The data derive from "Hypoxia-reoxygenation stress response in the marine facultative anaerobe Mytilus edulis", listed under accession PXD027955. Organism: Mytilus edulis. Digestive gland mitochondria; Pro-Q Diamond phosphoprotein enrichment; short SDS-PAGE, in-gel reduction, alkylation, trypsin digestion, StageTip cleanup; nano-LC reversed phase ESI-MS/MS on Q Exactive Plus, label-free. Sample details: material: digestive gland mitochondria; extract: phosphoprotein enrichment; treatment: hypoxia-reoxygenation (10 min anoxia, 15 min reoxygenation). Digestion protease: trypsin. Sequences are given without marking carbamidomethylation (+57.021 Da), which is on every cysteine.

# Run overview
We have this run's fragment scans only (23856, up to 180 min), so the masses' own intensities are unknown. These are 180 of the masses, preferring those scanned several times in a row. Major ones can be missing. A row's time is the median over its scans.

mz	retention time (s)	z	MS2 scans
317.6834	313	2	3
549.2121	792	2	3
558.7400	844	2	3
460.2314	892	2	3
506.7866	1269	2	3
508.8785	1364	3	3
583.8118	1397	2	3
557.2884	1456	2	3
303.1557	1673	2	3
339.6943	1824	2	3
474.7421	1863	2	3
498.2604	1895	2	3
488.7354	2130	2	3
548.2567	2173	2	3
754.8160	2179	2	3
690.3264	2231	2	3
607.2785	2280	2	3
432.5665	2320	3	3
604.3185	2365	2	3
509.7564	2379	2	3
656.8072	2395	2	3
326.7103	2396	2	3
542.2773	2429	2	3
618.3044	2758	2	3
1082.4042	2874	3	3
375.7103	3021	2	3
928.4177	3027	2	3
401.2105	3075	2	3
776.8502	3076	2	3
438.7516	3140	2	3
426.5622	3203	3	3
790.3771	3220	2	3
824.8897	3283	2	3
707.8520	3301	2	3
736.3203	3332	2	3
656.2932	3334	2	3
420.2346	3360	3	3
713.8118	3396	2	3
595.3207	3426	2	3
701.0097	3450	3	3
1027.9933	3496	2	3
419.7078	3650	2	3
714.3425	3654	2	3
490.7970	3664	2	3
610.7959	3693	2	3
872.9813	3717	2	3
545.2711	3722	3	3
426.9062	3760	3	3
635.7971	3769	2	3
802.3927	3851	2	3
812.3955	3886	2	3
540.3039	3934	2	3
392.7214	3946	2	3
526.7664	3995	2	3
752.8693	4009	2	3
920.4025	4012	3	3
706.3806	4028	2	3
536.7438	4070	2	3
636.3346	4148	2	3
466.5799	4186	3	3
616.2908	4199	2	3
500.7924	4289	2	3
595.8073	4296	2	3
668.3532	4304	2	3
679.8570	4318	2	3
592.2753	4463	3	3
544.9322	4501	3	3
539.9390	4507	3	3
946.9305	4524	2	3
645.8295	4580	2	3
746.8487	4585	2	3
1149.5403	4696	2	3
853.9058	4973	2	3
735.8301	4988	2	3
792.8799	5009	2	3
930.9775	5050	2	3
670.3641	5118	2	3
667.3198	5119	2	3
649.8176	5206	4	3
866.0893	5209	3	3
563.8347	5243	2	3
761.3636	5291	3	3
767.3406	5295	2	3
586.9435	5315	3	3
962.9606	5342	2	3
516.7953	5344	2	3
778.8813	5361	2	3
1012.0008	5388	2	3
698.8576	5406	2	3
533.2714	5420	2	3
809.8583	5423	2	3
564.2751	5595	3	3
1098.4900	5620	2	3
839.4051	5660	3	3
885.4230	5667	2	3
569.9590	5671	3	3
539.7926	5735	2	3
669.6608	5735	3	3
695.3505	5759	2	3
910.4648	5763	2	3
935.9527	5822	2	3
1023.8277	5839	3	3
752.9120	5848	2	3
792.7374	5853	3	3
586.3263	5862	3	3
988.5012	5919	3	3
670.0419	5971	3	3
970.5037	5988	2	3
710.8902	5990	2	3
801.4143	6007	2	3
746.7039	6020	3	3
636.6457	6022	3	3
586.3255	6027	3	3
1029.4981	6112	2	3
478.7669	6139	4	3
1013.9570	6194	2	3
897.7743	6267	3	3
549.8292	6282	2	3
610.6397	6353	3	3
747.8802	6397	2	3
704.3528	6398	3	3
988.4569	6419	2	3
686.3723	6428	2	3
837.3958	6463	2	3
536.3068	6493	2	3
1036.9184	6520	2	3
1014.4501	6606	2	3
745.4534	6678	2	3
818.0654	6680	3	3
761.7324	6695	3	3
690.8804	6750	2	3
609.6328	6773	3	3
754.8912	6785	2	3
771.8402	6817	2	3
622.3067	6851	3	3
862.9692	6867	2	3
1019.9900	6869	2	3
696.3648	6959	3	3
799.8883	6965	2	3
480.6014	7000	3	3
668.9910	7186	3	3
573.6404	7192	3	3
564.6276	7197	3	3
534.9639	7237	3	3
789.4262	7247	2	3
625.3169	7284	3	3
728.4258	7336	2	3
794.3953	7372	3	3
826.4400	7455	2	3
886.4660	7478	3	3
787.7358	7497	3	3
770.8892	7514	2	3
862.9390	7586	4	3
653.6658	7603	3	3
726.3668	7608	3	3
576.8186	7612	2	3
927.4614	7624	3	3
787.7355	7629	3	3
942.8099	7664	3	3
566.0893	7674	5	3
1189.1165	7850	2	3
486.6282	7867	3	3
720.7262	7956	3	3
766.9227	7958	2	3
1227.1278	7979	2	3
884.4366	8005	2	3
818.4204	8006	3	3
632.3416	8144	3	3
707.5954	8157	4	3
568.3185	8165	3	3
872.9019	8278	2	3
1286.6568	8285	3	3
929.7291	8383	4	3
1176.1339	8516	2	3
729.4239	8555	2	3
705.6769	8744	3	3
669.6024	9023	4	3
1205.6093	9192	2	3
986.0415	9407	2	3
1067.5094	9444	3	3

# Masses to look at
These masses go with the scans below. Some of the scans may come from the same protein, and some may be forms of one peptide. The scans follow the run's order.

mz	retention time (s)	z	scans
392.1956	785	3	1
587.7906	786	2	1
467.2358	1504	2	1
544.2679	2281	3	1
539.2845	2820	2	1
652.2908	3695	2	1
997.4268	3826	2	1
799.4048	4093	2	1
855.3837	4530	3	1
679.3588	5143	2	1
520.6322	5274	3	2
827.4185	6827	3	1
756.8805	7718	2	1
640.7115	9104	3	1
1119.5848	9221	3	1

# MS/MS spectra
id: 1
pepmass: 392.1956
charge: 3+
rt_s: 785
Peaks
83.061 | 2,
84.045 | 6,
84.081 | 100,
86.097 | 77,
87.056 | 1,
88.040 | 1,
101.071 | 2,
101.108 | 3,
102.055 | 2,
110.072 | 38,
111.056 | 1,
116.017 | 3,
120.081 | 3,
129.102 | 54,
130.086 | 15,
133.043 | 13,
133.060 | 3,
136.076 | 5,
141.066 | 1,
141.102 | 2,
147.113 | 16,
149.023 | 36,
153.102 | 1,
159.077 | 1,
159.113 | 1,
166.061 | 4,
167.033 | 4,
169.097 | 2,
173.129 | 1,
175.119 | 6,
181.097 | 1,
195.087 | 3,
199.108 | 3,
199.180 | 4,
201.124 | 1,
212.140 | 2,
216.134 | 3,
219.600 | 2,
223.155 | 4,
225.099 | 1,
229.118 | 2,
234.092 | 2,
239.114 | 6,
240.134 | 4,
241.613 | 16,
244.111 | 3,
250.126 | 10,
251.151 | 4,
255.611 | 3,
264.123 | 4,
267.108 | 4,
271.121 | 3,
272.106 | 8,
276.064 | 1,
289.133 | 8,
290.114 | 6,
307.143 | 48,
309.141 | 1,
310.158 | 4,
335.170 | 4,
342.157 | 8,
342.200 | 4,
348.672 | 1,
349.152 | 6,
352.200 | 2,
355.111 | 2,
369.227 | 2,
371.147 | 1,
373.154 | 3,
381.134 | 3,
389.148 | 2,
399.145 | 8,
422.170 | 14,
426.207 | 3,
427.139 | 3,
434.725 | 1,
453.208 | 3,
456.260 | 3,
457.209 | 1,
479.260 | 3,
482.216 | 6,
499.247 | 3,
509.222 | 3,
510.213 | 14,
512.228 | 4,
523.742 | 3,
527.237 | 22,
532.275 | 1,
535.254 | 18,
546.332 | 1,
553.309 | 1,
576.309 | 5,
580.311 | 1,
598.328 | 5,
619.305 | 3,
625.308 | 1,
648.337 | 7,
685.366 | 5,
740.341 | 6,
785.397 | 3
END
Rank 1: KCTHILDCK
ID confidence: near certain, 99%
Fragment ions:
imm. K-NH3	84.081
imm. L/I	86.097
imm. D	88.040
a1+	101.108
imm. H	110.072
y1-H2O+	129.102
y1-NH3+	130.086
imm. C(cam)	133.043
y1+	147.113
int(LD-CO)	201.124
int(HI-CO)	223.155
int(LD)	229.118
int(TH)	239.114
int(HI)	251.151
b4-NH3++	255.611
b4++	264.123
b2-H2O+	271.121
b2-NH3+	272.106
int(DC)	276.064
b2+	289.133
y2-NH3+	290.114
y2+	307.143
int(ILD)	342.200
int(THI)	352.200
b3-NH3+	373.154
int(CTH-H2O)	381.134
int(LDC)	389.148
int(CTH)	399.145
y3+	422.170
b7-NH3++	426.207
b7++	434.725
int(HILD)	479.260
a4+	499.247
b4-NH3+	510.213
int(CTHI)	512.228
y8++	523.742
b4+	527.237
y4+	535.254
y5+	648.337
y6+	785.397

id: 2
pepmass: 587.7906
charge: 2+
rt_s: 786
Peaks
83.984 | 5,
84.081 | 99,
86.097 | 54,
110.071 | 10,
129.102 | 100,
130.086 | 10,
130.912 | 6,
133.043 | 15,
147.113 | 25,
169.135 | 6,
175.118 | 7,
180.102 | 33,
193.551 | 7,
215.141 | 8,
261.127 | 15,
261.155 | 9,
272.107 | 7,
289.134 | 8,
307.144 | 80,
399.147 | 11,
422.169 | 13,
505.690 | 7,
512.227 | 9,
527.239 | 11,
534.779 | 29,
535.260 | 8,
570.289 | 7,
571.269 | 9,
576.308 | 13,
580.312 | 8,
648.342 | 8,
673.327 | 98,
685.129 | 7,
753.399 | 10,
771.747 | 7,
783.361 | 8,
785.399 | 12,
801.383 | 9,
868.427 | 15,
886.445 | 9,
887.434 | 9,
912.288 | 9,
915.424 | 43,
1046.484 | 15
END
The same neutral mass as scan 1, in a different charge state and at about the same time. Recurring here: scan 1's b2+, b4+, y1+, y2+, y3+, y4+, y5+ and y6+.
Rank 1: KCTHILDCK
ID confidence: near certain, 99%
Fragment ions:
imm. K-NH3	84.081
imm. L/I	86.097
imm. H	110.071
y1-H2O+	129.102
y1-NH3+	130.086
imm. C(cam)	133.043
y1+	147.113
b2-NH3+	272.107
b2+	289.134
y2+	307.144
int(CTH)	399.147
y3+	422.169
int(CTHI)	512.227
b4+	527.239
y4+	535.260
y5+	648.342
b6+	753.399
y6+	785.399
b7+	868.427
y7+	886.445
y8+	1046.484

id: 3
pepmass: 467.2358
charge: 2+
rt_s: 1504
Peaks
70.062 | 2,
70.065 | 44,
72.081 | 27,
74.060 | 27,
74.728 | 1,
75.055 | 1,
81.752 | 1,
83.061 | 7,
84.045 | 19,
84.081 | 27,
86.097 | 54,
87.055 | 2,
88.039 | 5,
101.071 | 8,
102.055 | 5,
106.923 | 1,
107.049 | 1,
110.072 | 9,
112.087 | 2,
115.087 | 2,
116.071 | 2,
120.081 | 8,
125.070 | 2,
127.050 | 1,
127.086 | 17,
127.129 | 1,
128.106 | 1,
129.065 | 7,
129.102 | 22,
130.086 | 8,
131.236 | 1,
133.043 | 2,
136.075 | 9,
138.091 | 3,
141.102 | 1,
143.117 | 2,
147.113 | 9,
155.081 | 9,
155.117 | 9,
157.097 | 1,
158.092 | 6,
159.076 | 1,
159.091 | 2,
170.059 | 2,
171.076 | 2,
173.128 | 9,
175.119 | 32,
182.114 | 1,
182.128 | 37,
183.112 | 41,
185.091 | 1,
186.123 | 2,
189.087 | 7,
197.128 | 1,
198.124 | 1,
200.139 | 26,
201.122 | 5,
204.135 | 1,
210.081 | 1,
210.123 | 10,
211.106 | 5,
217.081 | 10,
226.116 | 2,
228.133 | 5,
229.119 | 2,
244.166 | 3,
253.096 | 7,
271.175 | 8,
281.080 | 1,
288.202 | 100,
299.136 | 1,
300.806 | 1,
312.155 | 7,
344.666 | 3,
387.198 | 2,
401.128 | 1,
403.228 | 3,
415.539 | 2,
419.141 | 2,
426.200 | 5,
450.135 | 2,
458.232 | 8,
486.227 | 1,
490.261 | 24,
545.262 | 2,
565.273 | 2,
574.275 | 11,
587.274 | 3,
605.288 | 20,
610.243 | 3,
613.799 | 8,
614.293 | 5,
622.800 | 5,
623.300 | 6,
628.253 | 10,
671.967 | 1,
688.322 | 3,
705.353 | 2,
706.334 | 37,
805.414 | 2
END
Rank 1: QVTDSDIR
ID confidence: near certain, 99%
Fragment ions:
imm. V	72.081
imm. T	74.060
imm. Q-NH3	84.045
imm. L/I	86.097
imm. D	88.039
a1+	101.071
imm. R-NH3	112.087
y1-NH3+	158.092
int(VT-CO)	173.128
y1+	175.119
int(VT-H2O)	183.112
int(TD-CO)	189.087
a2+	200.139
int(VT)	201.122
b2-H2O+	210.123
b2-NH3+	211.106
int(TD)	217.081
b2+	228.133
int(DI)	229.119
y2-NH3+	271.175
y2+	288.202
b3-NH3+	312.155
y6-H2O++	344.666
y3+	403.228
int(TDSD)	419.141
b4-H2O+	426.200
parent-H2O++	458.232
y4+	490.261
y5-H2O+	587.274
y5+	605.288
b6-H2O+	628.253
y6-H2O+	688.322
y6+	706.334

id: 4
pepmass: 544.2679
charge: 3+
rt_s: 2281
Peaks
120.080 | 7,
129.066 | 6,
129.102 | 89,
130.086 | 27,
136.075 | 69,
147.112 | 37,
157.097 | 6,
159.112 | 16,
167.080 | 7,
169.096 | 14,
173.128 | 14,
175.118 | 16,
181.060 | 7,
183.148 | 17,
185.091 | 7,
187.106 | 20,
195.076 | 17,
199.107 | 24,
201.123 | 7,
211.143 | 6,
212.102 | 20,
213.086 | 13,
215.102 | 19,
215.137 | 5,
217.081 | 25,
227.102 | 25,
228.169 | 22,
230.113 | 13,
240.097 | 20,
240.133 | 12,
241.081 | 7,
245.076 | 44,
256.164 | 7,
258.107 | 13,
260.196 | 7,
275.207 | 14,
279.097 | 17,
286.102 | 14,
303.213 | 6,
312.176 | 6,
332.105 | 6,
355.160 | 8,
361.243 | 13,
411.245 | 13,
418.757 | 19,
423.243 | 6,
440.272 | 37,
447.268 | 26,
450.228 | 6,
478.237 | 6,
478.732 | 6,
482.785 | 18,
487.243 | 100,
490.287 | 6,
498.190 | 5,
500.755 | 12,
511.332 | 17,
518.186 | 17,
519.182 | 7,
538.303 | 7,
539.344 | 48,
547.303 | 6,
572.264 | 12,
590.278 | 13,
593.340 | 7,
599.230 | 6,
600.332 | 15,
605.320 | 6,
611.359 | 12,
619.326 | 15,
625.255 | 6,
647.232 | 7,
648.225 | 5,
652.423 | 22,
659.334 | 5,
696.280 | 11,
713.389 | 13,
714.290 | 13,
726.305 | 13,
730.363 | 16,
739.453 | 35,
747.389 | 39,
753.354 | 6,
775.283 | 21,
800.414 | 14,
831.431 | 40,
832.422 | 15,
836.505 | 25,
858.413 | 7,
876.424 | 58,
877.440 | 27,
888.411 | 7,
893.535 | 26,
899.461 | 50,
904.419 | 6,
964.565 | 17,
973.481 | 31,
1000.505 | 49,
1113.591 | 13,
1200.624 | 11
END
Rank 1: VDESSLTGESDHVKK
ID confidence: near certain, 99%
Fragment ions:
y1-H2O+	129.102
y1-NH3+	130.086
y1+	147.112
a2+	187.106
b2+	215.102
y2+	275.207
y8++	450.228
y9++	500.755
y4+	511.332
y6+	713.389
y8+	899.461
y9+	1000.505
y10+	1113.591
y11+	1200.624

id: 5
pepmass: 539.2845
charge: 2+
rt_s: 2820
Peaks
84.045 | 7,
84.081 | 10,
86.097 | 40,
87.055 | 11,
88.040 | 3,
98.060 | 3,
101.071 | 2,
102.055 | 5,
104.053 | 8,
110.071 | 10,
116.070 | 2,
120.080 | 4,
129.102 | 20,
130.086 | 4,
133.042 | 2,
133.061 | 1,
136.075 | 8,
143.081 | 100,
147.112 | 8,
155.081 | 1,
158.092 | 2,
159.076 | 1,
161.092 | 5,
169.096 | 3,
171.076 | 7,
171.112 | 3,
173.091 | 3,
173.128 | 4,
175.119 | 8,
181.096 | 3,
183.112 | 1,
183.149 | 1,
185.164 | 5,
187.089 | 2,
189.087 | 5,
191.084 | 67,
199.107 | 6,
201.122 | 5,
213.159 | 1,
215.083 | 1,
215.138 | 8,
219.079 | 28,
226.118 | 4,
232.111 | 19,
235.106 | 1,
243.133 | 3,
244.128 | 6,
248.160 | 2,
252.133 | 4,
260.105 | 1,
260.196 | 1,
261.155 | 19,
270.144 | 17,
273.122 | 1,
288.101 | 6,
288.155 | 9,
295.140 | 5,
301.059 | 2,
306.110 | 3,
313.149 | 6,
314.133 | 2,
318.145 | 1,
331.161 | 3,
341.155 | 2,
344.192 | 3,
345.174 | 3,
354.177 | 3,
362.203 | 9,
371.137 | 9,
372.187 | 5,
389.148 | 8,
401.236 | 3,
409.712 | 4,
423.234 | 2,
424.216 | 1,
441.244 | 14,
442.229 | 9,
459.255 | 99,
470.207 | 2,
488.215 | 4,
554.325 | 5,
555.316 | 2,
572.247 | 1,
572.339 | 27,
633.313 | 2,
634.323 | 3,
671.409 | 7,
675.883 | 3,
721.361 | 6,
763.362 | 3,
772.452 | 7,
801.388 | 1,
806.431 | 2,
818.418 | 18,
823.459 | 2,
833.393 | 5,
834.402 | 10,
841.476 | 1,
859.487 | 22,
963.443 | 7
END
Rank 1: SMSTVIPTNK
ID confidence: near certain, 99%
Fragment ions:
imm. K-NH3	84.081
imm. L/I	86.097
imm. N	87.055
imm. M	104.053
y1-H2O+	129.102
y1-NH3+	130.086
y1+	147.112
int(ST-CO)	161.092
int(ST-H2O)	171.076
int(PT-CO)	171.112
int(TV-CO)	173.128
int(PT-H2O)	181.096
int(TV-H2O)	183.112
int(VI-CO)	185.164
int(ST)	189.087
a2+	191.084
int(PT)	199.107
int(TV)	201.122
int(VI)	213.159
b2+	219.079
y2-NH3+	244.128
y2+	261.155
int(STV-H2O)	270.144
b3-H2O+	288.101
int(STV)	288.155
int(PTN-H2O)	295.140
b3+	306.110
int(PTN)	313.149
y3-H2O+	344.192
y3-NH3+	345.174
y3+	362.203
b4-H2O+	389.148
int(STVI)	401.236
y4-H2O+	441.244
y4-NH3+	442.229
y4+	459.255
b5-H2O+	488.215
y5-H2O+	554.325
y5-NH3+	555.316
y5+	572.339
y6+	671.409
y7+	772.452
y8-H2O+	841.476
y8+	859.487

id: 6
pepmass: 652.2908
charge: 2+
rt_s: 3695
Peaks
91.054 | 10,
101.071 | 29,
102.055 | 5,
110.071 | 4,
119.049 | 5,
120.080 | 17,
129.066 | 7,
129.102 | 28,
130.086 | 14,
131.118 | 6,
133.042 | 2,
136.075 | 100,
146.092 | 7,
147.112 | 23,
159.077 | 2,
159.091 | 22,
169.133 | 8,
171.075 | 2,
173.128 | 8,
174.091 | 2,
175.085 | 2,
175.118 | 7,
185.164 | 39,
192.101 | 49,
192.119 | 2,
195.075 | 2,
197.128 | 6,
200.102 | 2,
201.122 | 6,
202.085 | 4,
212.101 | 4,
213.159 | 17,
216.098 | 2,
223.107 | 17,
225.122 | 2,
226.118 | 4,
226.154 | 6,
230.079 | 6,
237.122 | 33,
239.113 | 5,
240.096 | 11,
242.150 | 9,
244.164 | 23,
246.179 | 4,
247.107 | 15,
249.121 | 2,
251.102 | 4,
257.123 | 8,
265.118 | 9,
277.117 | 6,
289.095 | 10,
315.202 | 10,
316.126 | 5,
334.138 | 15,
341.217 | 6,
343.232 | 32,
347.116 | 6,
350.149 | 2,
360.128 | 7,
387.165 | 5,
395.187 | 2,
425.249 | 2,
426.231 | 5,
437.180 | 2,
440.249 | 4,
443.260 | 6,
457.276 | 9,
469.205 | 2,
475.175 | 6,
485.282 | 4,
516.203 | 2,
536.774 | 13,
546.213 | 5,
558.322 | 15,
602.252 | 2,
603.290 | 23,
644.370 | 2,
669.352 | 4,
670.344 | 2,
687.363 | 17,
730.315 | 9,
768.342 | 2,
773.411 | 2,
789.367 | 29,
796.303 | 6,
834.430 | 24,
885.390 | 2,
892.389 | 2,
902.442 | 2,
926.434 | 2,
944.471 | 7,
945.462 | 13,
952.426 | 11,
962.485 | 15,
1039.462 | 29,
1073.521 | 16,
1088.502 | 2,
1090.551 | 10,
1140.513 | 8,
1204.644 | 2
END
Rank 1: YTSYWCQAPK
ID confidence: near certain, 99%
Fragment ions:
imm. Q	101.071
y1-H2O+	129.102
y1-NH3+	130.086
imm. C(cam)	133.042
imm. Y	136.075
y1+	147.112
imm. W	159.091
y2-H2O+	226.154
a2+	237.122
y2+	244.164
b2-H2O+	247.107
b2+	265.118
y3+	315.202
b3-H2O+	334.138
y6++	395.187
y4-H2O+	425.249
y4-NH3+	426.231
int(SYW)	437.180
y4+	443.260
int(WCQ)	475.175
int(WCQA)	546.213
y5+	603.290
y6+	789.367
y7+	952.426
y8+	1039.462
y9+	1140.513
Likely also present: VLQQFETNPVK (2+, m/z 651.85): b2+ 213.159, y2+ 246.179, b3+ 341.217, y3+ 343.232, y4+ 457.276, y5+ 558.322, y6+ 687.363, y7+ 834.430, y8+ 962.485, y9+ 1090.551

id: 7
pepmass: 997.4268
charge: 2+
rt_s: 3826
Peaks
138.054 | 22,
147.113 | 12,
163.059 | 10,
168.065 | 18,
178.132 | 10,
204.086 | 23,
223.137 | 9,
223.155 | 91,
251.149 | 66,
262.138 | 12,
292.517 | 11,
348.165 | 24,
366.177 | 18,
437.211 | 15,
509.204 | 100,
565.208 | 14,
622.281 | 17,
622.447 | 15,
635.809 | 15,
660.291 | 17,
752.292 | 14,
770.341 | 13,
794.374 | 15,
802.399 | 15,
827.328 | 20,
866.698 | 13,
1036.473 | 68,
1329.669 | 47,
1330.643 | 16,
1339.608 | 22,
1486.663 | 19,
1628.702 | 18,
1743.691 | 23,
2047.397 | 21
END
Rank 1: HLDACETMGNATAICSDK
ID confidence: near certain, 99%
Fragment ions:
y1+	147.113
a2+	223.155
b2+	251.149
y2+	262.138
b3-H2O+	348.165
b3+	366.177
b4+	437.211
y4+	509.204
y5+	622.281
y7+	794.374
b7+	827.328
y10+	1036.473
y15+	1628.702
y16+	1743.691

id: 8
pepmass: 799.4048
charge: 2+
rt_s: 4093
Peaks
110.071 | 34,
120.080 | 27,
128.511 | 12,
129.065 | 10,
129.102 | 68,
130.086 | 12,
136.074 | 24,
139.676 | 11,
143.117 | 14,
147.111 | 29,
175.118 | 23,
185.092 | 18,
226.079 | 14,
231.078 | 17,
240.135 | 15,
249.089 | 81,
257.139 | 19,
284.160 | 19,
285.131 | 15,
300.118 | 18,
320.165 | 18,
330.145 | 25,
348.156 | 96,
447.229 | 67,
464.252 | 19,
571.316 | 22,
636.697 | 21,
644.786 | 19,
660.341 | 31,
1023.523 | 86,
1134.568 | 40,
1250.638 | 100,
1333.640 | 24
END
Rank 1: M[Oxidation]TVVQSYIGGVHYK
ID confidence: very likely, 90%
Fragment ions:
imm. H	110.071
y1-H2O+	129.102
y1-NH3+	130.086
imm. Y	136.074
y1+	147.111
b2-CH4SO+	185.092
b2-H2O+	231.078
b2+	249.089
b3-CH4SO+	284.160
a3+	320.165
b3-H2O+	330.145
b3+	348.156
y6+	660.341
y9+	1023.523
y11+	1250.638

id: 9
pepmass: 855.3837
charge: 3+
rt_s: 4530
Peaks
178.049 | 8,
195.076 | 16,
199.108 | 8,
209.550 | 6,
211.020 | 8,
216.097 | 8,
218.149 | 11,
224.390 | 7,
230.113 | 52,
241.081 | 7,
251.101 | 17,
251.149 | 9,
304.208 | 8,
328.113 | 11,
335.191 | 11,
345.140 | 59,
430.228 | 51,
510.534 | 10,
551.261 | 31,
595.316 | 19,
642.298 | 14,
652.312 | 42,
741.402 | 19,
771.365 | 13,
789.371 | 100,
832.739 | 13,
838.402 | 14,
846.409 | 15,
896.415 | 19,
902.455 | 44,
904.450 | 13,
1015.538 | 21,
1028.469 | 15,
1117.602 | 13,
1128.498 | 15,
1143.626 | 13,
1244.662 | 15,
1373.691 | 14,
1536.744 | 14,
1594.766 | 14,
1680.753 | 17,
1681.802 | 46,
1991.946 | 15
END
Rank 1: TQDYSCQSGYEQTLLHTSETSK as its M+1 isotope
ID confidence: near certain, 99%
Fragment ions:
int(QS)	216.097
b2+	230.113
int(YS)	251.101
int(LH)	251.149
b3-NH3+	328.113
y3+	335.191
b3+	345.140
y5+	551.261
y6+	652.312
y7-H2O+	771.365
y7+	789.371
y16-NH3++	896.415
y8+	902.455
y9+	1015.538
y18++	1028.469
y12+	1373.691
y13+	1536.744

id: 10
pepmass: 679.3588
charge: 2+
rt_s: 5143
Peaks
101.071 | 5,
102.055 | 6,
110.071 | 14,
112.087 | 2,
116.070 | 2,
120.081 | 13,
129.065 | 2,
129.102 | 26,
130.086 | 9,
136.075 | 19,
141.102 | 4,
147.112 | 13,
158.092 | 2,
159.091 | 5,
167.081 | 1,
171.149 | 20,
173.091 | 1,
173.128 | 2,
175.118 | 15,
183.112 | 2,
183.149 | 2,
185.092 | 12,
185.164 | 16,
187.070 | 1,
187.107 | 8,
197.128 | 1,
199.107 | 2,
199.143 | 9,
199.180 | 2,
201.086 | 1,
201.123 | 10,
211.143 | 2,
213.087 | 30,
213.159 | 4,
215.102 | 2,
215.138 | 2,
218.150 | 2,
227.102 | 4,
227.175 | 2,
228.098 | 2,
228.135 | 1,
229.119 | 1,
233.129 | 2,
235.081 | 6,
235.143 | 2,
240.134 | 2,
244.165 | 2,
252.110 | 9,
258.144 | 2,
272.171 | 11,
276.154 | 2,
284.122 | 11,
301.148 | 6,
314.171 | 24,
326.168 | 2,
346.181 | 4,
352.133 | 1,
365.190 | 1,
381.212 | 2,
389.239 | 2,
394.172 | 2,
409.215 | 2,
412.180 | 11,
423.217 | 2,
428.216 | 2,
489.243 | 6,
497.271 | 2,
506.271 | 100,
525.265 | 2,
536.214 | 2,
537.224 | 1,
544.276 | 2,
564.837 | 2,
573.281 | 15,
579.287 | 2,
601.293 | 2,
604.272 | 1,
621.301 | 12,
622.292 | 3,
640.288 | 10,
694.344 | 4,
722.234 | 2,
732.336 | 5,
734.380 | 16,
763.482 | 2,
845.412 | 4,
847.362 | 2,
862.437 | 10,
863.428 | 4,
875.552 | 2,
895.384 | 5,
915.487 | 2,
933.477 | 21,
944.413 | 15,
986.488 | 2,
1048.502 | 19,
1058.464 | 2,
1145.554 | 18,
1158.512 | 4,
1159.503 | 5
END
Rank 1: VLPDAQLDPSFR
ID confidence: near certain, 99%
Fragment ions:
imm. Q	101.071
imm. R-NH3	112.087
imm. F	120.081
y1-NH3+	158.092
y1+	175.118
a2+	185.164
b2+	213.159
int(PDA)	284.122
int(LPD)	326.168
y3+	409.215
int(PDAQ)	412.180
int(DAQL)	428.216
y4-NH3+	489.243
y4+	506.271
int(PDAQL)	525.265
y10++	573.281
y5-NH3+	604.272
y5+	621.301
int(PDAQLD)	640.288
y6+	734.380
y7-NH3+	845.412
y7+	862.437
y8+	933.477
y9+	1048.502
y10+	1145.554

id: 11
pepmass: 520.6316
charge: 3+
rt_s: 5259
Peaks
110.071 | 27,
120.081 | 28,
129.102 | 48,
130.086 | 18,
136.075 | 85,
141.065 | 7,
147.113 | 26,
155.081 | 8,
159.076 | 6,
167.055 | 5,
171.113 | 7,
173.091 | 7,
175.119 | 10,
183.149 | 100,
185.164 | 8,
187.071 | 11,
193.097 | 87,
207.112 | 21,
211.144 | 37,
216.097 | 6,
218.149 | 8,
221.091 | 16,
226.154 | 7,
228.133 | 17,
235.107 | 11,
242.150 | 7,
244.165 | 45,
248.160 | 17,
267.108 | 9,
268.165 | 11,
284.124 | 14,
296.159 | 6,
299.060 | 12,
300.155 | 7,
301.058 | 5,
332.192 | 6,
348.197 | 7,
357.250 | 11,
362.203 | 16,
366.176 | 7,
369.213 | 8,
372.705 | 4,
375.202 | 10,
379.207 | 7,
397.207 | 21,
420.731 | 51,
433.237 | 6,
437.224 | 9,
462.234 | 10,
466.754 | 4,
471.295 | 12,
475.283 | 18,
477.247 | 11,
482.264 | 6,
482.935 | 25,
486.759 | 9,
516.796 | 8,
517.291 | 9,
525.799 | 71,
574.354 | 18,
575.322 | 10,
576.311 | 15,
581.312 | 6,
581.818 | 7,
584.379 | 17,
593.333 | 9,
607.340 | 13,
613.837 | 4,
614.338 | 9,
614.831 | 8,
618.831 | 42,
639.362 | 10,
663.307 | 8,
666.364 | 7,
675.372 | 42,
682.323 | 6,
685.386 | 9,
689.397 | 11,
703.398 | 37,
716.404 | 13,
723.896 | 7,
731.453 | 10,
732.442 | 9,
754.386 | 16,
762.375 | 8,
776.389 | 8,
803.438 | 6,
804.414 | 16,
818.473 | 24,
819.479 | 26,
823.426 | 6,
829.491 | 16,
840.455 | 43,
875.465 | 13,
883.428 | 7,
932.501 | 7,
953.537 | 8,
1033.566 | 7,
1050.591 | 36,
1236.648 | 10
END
Rank 1: LPIGEPLHEVLNTK
ID confidence: near certain, 99%
Fragment ions:
imm. H	110.071
y1-H2O+	129.102
y1-NH3+	130.086
y1+	147.113
int(IG)	171.113
y3-NH3++	173.091
a2+	183.149
int(GE)	187.071
b2+	211.144
int(NT)	216.097
int(LN)	228.133
y2+	248.160
int(HE)	267.108
int(PIG)	268.165
int(GEP)	284.124
int(IGE)	300.155
y3+	362.203
int(HEV)	366.176
int(PIGE)	397.207
y7++	420.731
y4+	475.283
int(EPLH)	477.247
y13+++	482.935
y9-H2O++	516.796
y9-NH3++	517.291
y9++	525.799
y5+	574.354
int(PLHEV)	576.311
y10-H2O++	581.312
y10-H2O++ isotope	581.818
b6+	607.340
y11++	618.831
y12-H2O++	666.364
y12++	675.372
y6-H2O+	685.386
int(PLHEVL)	689.397
y6+	703.398
y13++	723.896
y7-NH3+	823.426
y7+	840.455
y8+	953.537
y9-NH3+	1033.566
y9+	1050.591
y11+	1236.648
Likely also present: ASEDIFFGR (2+, m/z 521.25): b2+ 159.076, y1+ 175.119, y3+ 379.207, y5+ 639.362, y6+ 754.386, y7+ 883.428

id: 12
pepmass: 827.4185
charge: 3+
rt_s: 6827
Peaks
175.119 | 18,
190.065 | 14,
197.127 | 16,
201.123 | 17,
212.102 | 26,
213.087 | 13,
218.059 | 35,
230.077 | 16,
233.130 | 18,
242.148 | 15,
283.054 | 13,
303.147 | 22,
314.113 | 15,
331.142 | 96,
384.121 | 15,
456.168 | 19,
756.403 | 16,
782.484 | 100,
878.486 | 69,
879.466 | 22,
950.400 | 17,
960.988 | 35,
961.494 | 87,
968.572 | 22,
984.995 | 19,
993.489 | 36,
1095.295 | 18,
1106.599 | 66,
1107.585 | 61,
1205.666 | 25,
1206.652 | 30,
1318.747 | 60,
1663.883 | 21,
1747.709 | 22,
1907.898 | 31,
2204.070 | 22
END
Rank 1: CGILDPNEDFLVIDGKEFNKR as its M+1 isotope
ID confidence: very likely, 90%
Fragment ions:
y1+	175.119
a2+	190.065
b2+	218.059
a3+	303.147
b3+	331.142
y7+	878.486
y16++	960.988
y16++ isotope	961.494
y9+	1106.599
y10+	1205.666
y11+	1318.747

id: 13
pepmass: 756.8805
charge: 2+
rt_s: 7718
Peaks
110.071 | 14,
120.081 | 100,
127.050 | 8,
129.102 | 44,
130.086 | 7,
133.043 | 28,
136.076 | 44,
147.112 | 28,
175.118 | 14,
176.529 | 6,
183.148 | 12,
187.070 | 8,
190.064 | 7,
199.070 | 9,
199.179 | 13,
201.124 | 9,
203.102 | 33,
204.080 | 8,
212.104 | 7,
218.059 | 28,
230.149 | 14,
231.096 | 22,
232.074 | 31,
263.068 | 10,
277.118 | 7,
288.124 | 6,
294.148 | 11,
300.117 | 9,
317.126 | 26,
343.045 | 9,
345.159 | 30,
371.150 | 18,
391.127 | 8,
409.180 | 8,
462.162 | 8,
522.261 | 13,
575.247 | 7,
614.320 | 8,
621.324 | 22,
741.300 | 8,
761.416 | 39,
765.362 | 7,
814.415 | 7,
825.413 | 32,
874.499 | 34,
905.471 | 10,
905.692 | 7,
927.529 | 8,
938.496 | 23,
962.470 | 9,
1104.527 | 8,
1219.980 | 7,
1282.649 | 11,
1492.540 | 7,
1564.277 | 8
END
Rank 1: TECALLGFVLDM[Oxidation]K
ID confidence: very likely, 90%
Fragment ions:
imm. F	120.081
y1-H2O+	129.102
y1-NH3+	130.086
imm. C(cam)	133.043
y1+	147.112
a2+	203.102
y2-CH4SO+	230.149
b2+	231.096
y2-NH3+	277.118
y2+	294.148
int(CAL)	345.159
b3+	391.127
y3+	409.180
b4+	462.162
y4+	522.261
b5+	575.247
y5+	621.324
y7-CH4SO+	761.416
y7+	825.413
y8-CH4SO+	874.499
y8+	938.496
y11+	1282.649

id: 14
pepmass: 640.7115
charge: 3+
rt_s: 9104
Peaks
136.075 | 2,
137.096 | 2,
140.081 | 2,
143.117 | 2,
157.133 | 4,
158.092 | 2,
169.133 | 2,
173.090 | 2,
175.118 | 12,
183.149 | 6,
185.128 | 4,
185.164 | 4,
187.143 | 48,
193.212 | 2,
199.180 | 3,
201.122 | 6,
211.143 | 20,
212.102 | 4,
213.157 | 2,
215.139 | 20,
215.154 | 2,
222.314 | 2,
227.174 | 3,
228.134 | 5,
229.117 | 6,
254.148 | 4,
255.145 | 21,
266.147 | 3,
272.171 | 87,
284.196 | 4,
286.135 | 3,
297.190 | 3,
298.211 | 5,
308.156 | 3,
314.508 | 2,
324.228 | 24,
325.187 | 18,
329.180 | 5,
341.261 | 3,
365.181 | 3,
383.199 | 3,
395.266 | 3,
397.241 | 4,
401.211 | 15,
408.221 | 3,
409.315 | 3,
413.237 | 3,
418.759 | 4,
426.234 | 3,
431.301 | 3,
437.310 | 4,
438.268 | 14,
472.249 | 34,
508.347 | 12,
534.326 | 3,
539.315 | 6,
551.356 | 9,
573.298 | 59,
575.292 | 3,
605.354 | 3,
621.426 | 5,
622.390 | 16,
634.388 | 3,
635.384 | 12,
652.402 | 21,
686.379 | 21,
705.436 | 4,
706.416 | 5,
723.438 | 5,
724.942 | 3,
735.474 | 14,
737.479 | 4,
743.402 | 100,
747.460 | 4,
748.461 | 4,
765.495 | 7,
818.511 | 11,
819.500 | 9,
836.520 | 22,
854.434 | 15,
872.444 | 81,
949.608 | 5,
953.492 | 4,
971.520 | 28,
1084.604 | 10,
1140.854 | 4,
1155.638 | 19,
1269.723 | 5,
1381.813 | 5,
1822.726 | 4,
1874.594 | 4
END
Rank 1: TLNPLLIALVEGLTAEPR
ID confidence: near certain, 99%
Fragment ions:
int(IA-CO)	157.133
y1-NH3+	158.092
int(TA)	173.090
y1+	175.118
int(PL-CO)	183.149
int(IA)	185.128
a2+	187.143
int(LL-CO)	199.180
int(VE-CO)	201.122
int(PL)	211.143
int(NP)	212.102
b2+	215.139
int(LL)	227.174
int(LN)	228.134
int(VE)	229.117
y2-NH3+	255.145
y2+	272.171
int(ALV)	284.196
int(LIA)	298.211
int(PLL)	324.228
int(LNP)	325.187
b3+	329.180
y3-H2O+	383.199
y3+	401.211
b4-H2O+	408.221
int(ALVE)	413.237
b4+	426.234
int(PLLI)	437.310
int(LNPL)	438.268
y4+	472.249
int(PLLIA)	508.347
b5+	539.315
y5+	573.298
b6-H2O+	634.388
b6-NH3+	635.384
b6+	652.402
y6+	686.379
y7+	743.402
b7-NH3+	748.461
b7+	765.495
b8-H2O+	818.511
b8-NH3+	819.500
b8+	836.520
y8-H2O+	854.434
y8+	872.444
b9+	949.608
y9-H2O+	953.492
y9+	971.520
y10+	1084.604
y11+	1155.638
y13+	1381.813

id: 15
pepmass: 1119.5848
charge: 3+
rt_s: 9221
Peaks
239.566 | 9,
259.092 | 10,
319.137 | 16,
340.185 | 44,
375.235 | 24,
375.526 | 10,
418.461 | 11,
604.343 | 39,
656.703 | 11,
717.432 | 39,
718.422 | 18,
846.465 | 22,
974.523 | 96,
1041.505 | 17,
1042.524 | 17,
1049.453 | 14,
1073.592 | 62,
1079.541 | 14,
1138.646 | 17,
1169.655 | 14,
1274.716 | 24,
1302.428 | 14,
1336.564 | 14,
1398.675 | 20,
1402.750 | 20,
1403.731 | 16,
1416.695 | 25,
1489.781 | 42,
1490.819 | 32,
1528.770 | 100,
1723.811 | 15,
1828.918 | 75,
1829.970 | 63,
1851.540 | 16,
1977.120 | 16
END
Rank 1: NGFPLDHFITTTALPELSESLVQELTQSIR
ID confidence: very likely, 90%
Fragment ions:
b3+	319.137
int(LPE)	340.185
y3+	375.235
y5+	604.343
y6+	717.432
y7+	846.465
y8+	974.523
b9+	1041.505
b19++	1042.524
y9+	1073.592
y10-NH3+	1169.655
b13-NH3+	1398.675
y12+	1402.750
y13+	1489.781
b14+	1528.770

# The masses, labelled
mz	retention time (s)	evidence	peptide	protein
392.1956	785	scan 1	KCTHILDCK	Calcium-transporting ATPase (A0A8S3TCB2)
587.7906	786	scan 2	KCTHILDCK	Calcium-transporting ATPase (A0A8S3TCB2)
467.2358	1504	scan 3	QVTDSDIR	MACPF domain-containing protein (A0A8S3RP37)
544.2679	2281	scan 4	VDESSLTGESDHVKK	Calcium-transporting ATPase (A0A8S3TCB2)
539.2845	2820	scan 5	SMSTVIPTNK	Calcium-transporting ATPase (A0A8S3TCB2)
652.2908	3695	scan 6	YTSYWCQAPK	MACPF domain-containing protein (A0A8S3RP37)
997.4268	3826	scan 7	HLDACETMGNATAICSDK	Calcium-transporting ATPase (A0A8S3TCB2)
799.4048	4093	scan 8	M[Oxidation]TVVQSYIGGVHYK	Calcium-transporting ATPase (A0A8S3TCB2)
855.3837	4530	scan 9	TQDYSCQSGYEQTLLHTSETSK as its M+1 isotope	MACPF domain-containing protein (A0A8S3RP37)
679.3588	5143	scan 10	VLPDAQLDPSFR	MACPF domain-containing protein (A0A8S3RP37)
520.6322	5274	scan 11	LPIGEPLHEVLNTK	ECI1_2 (A0A8S3V8X7)
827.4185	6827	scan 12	CGILDPNEDFLVIDGKEFNKR as its M+1 isotope	Calcium-transporting ATPase (A0A8S3TCB2)
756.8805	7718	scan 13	TECALLGFVLDM[Oxidation]K	Calcium-transporting ATPase (A0A8S3TCB2)
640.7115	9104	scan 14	TLNPLLIALVEGLTAEPR	KPNB1 (A0A8S3TQ48)
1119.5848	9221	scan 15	NGFPLDHFITTTALPELSESLVQELTQSIR	MACPF domain-containing protein (A0A8S3RP37)

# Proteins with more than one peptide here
- Scans 1, 2, 4, 5, 7, 8, 12 and 13: 7 peptides of Calcium-transporting ATPase (MEDL_42042, A0A8S3TCB2). These scans cover residues 223-237, 469-486, 495-508, 554-566, 593-602, 618-626 and 740-760 of its 972 residues.
- Scans 3, 6, 9, 10 and 15: 5 peptides of MACPF domain-containing protein (MEDL_24125, A0A8S3RP37). These scans cover residues 164-175, 272-279, 310-339, 412-433 and 461-470 of its 705 residues.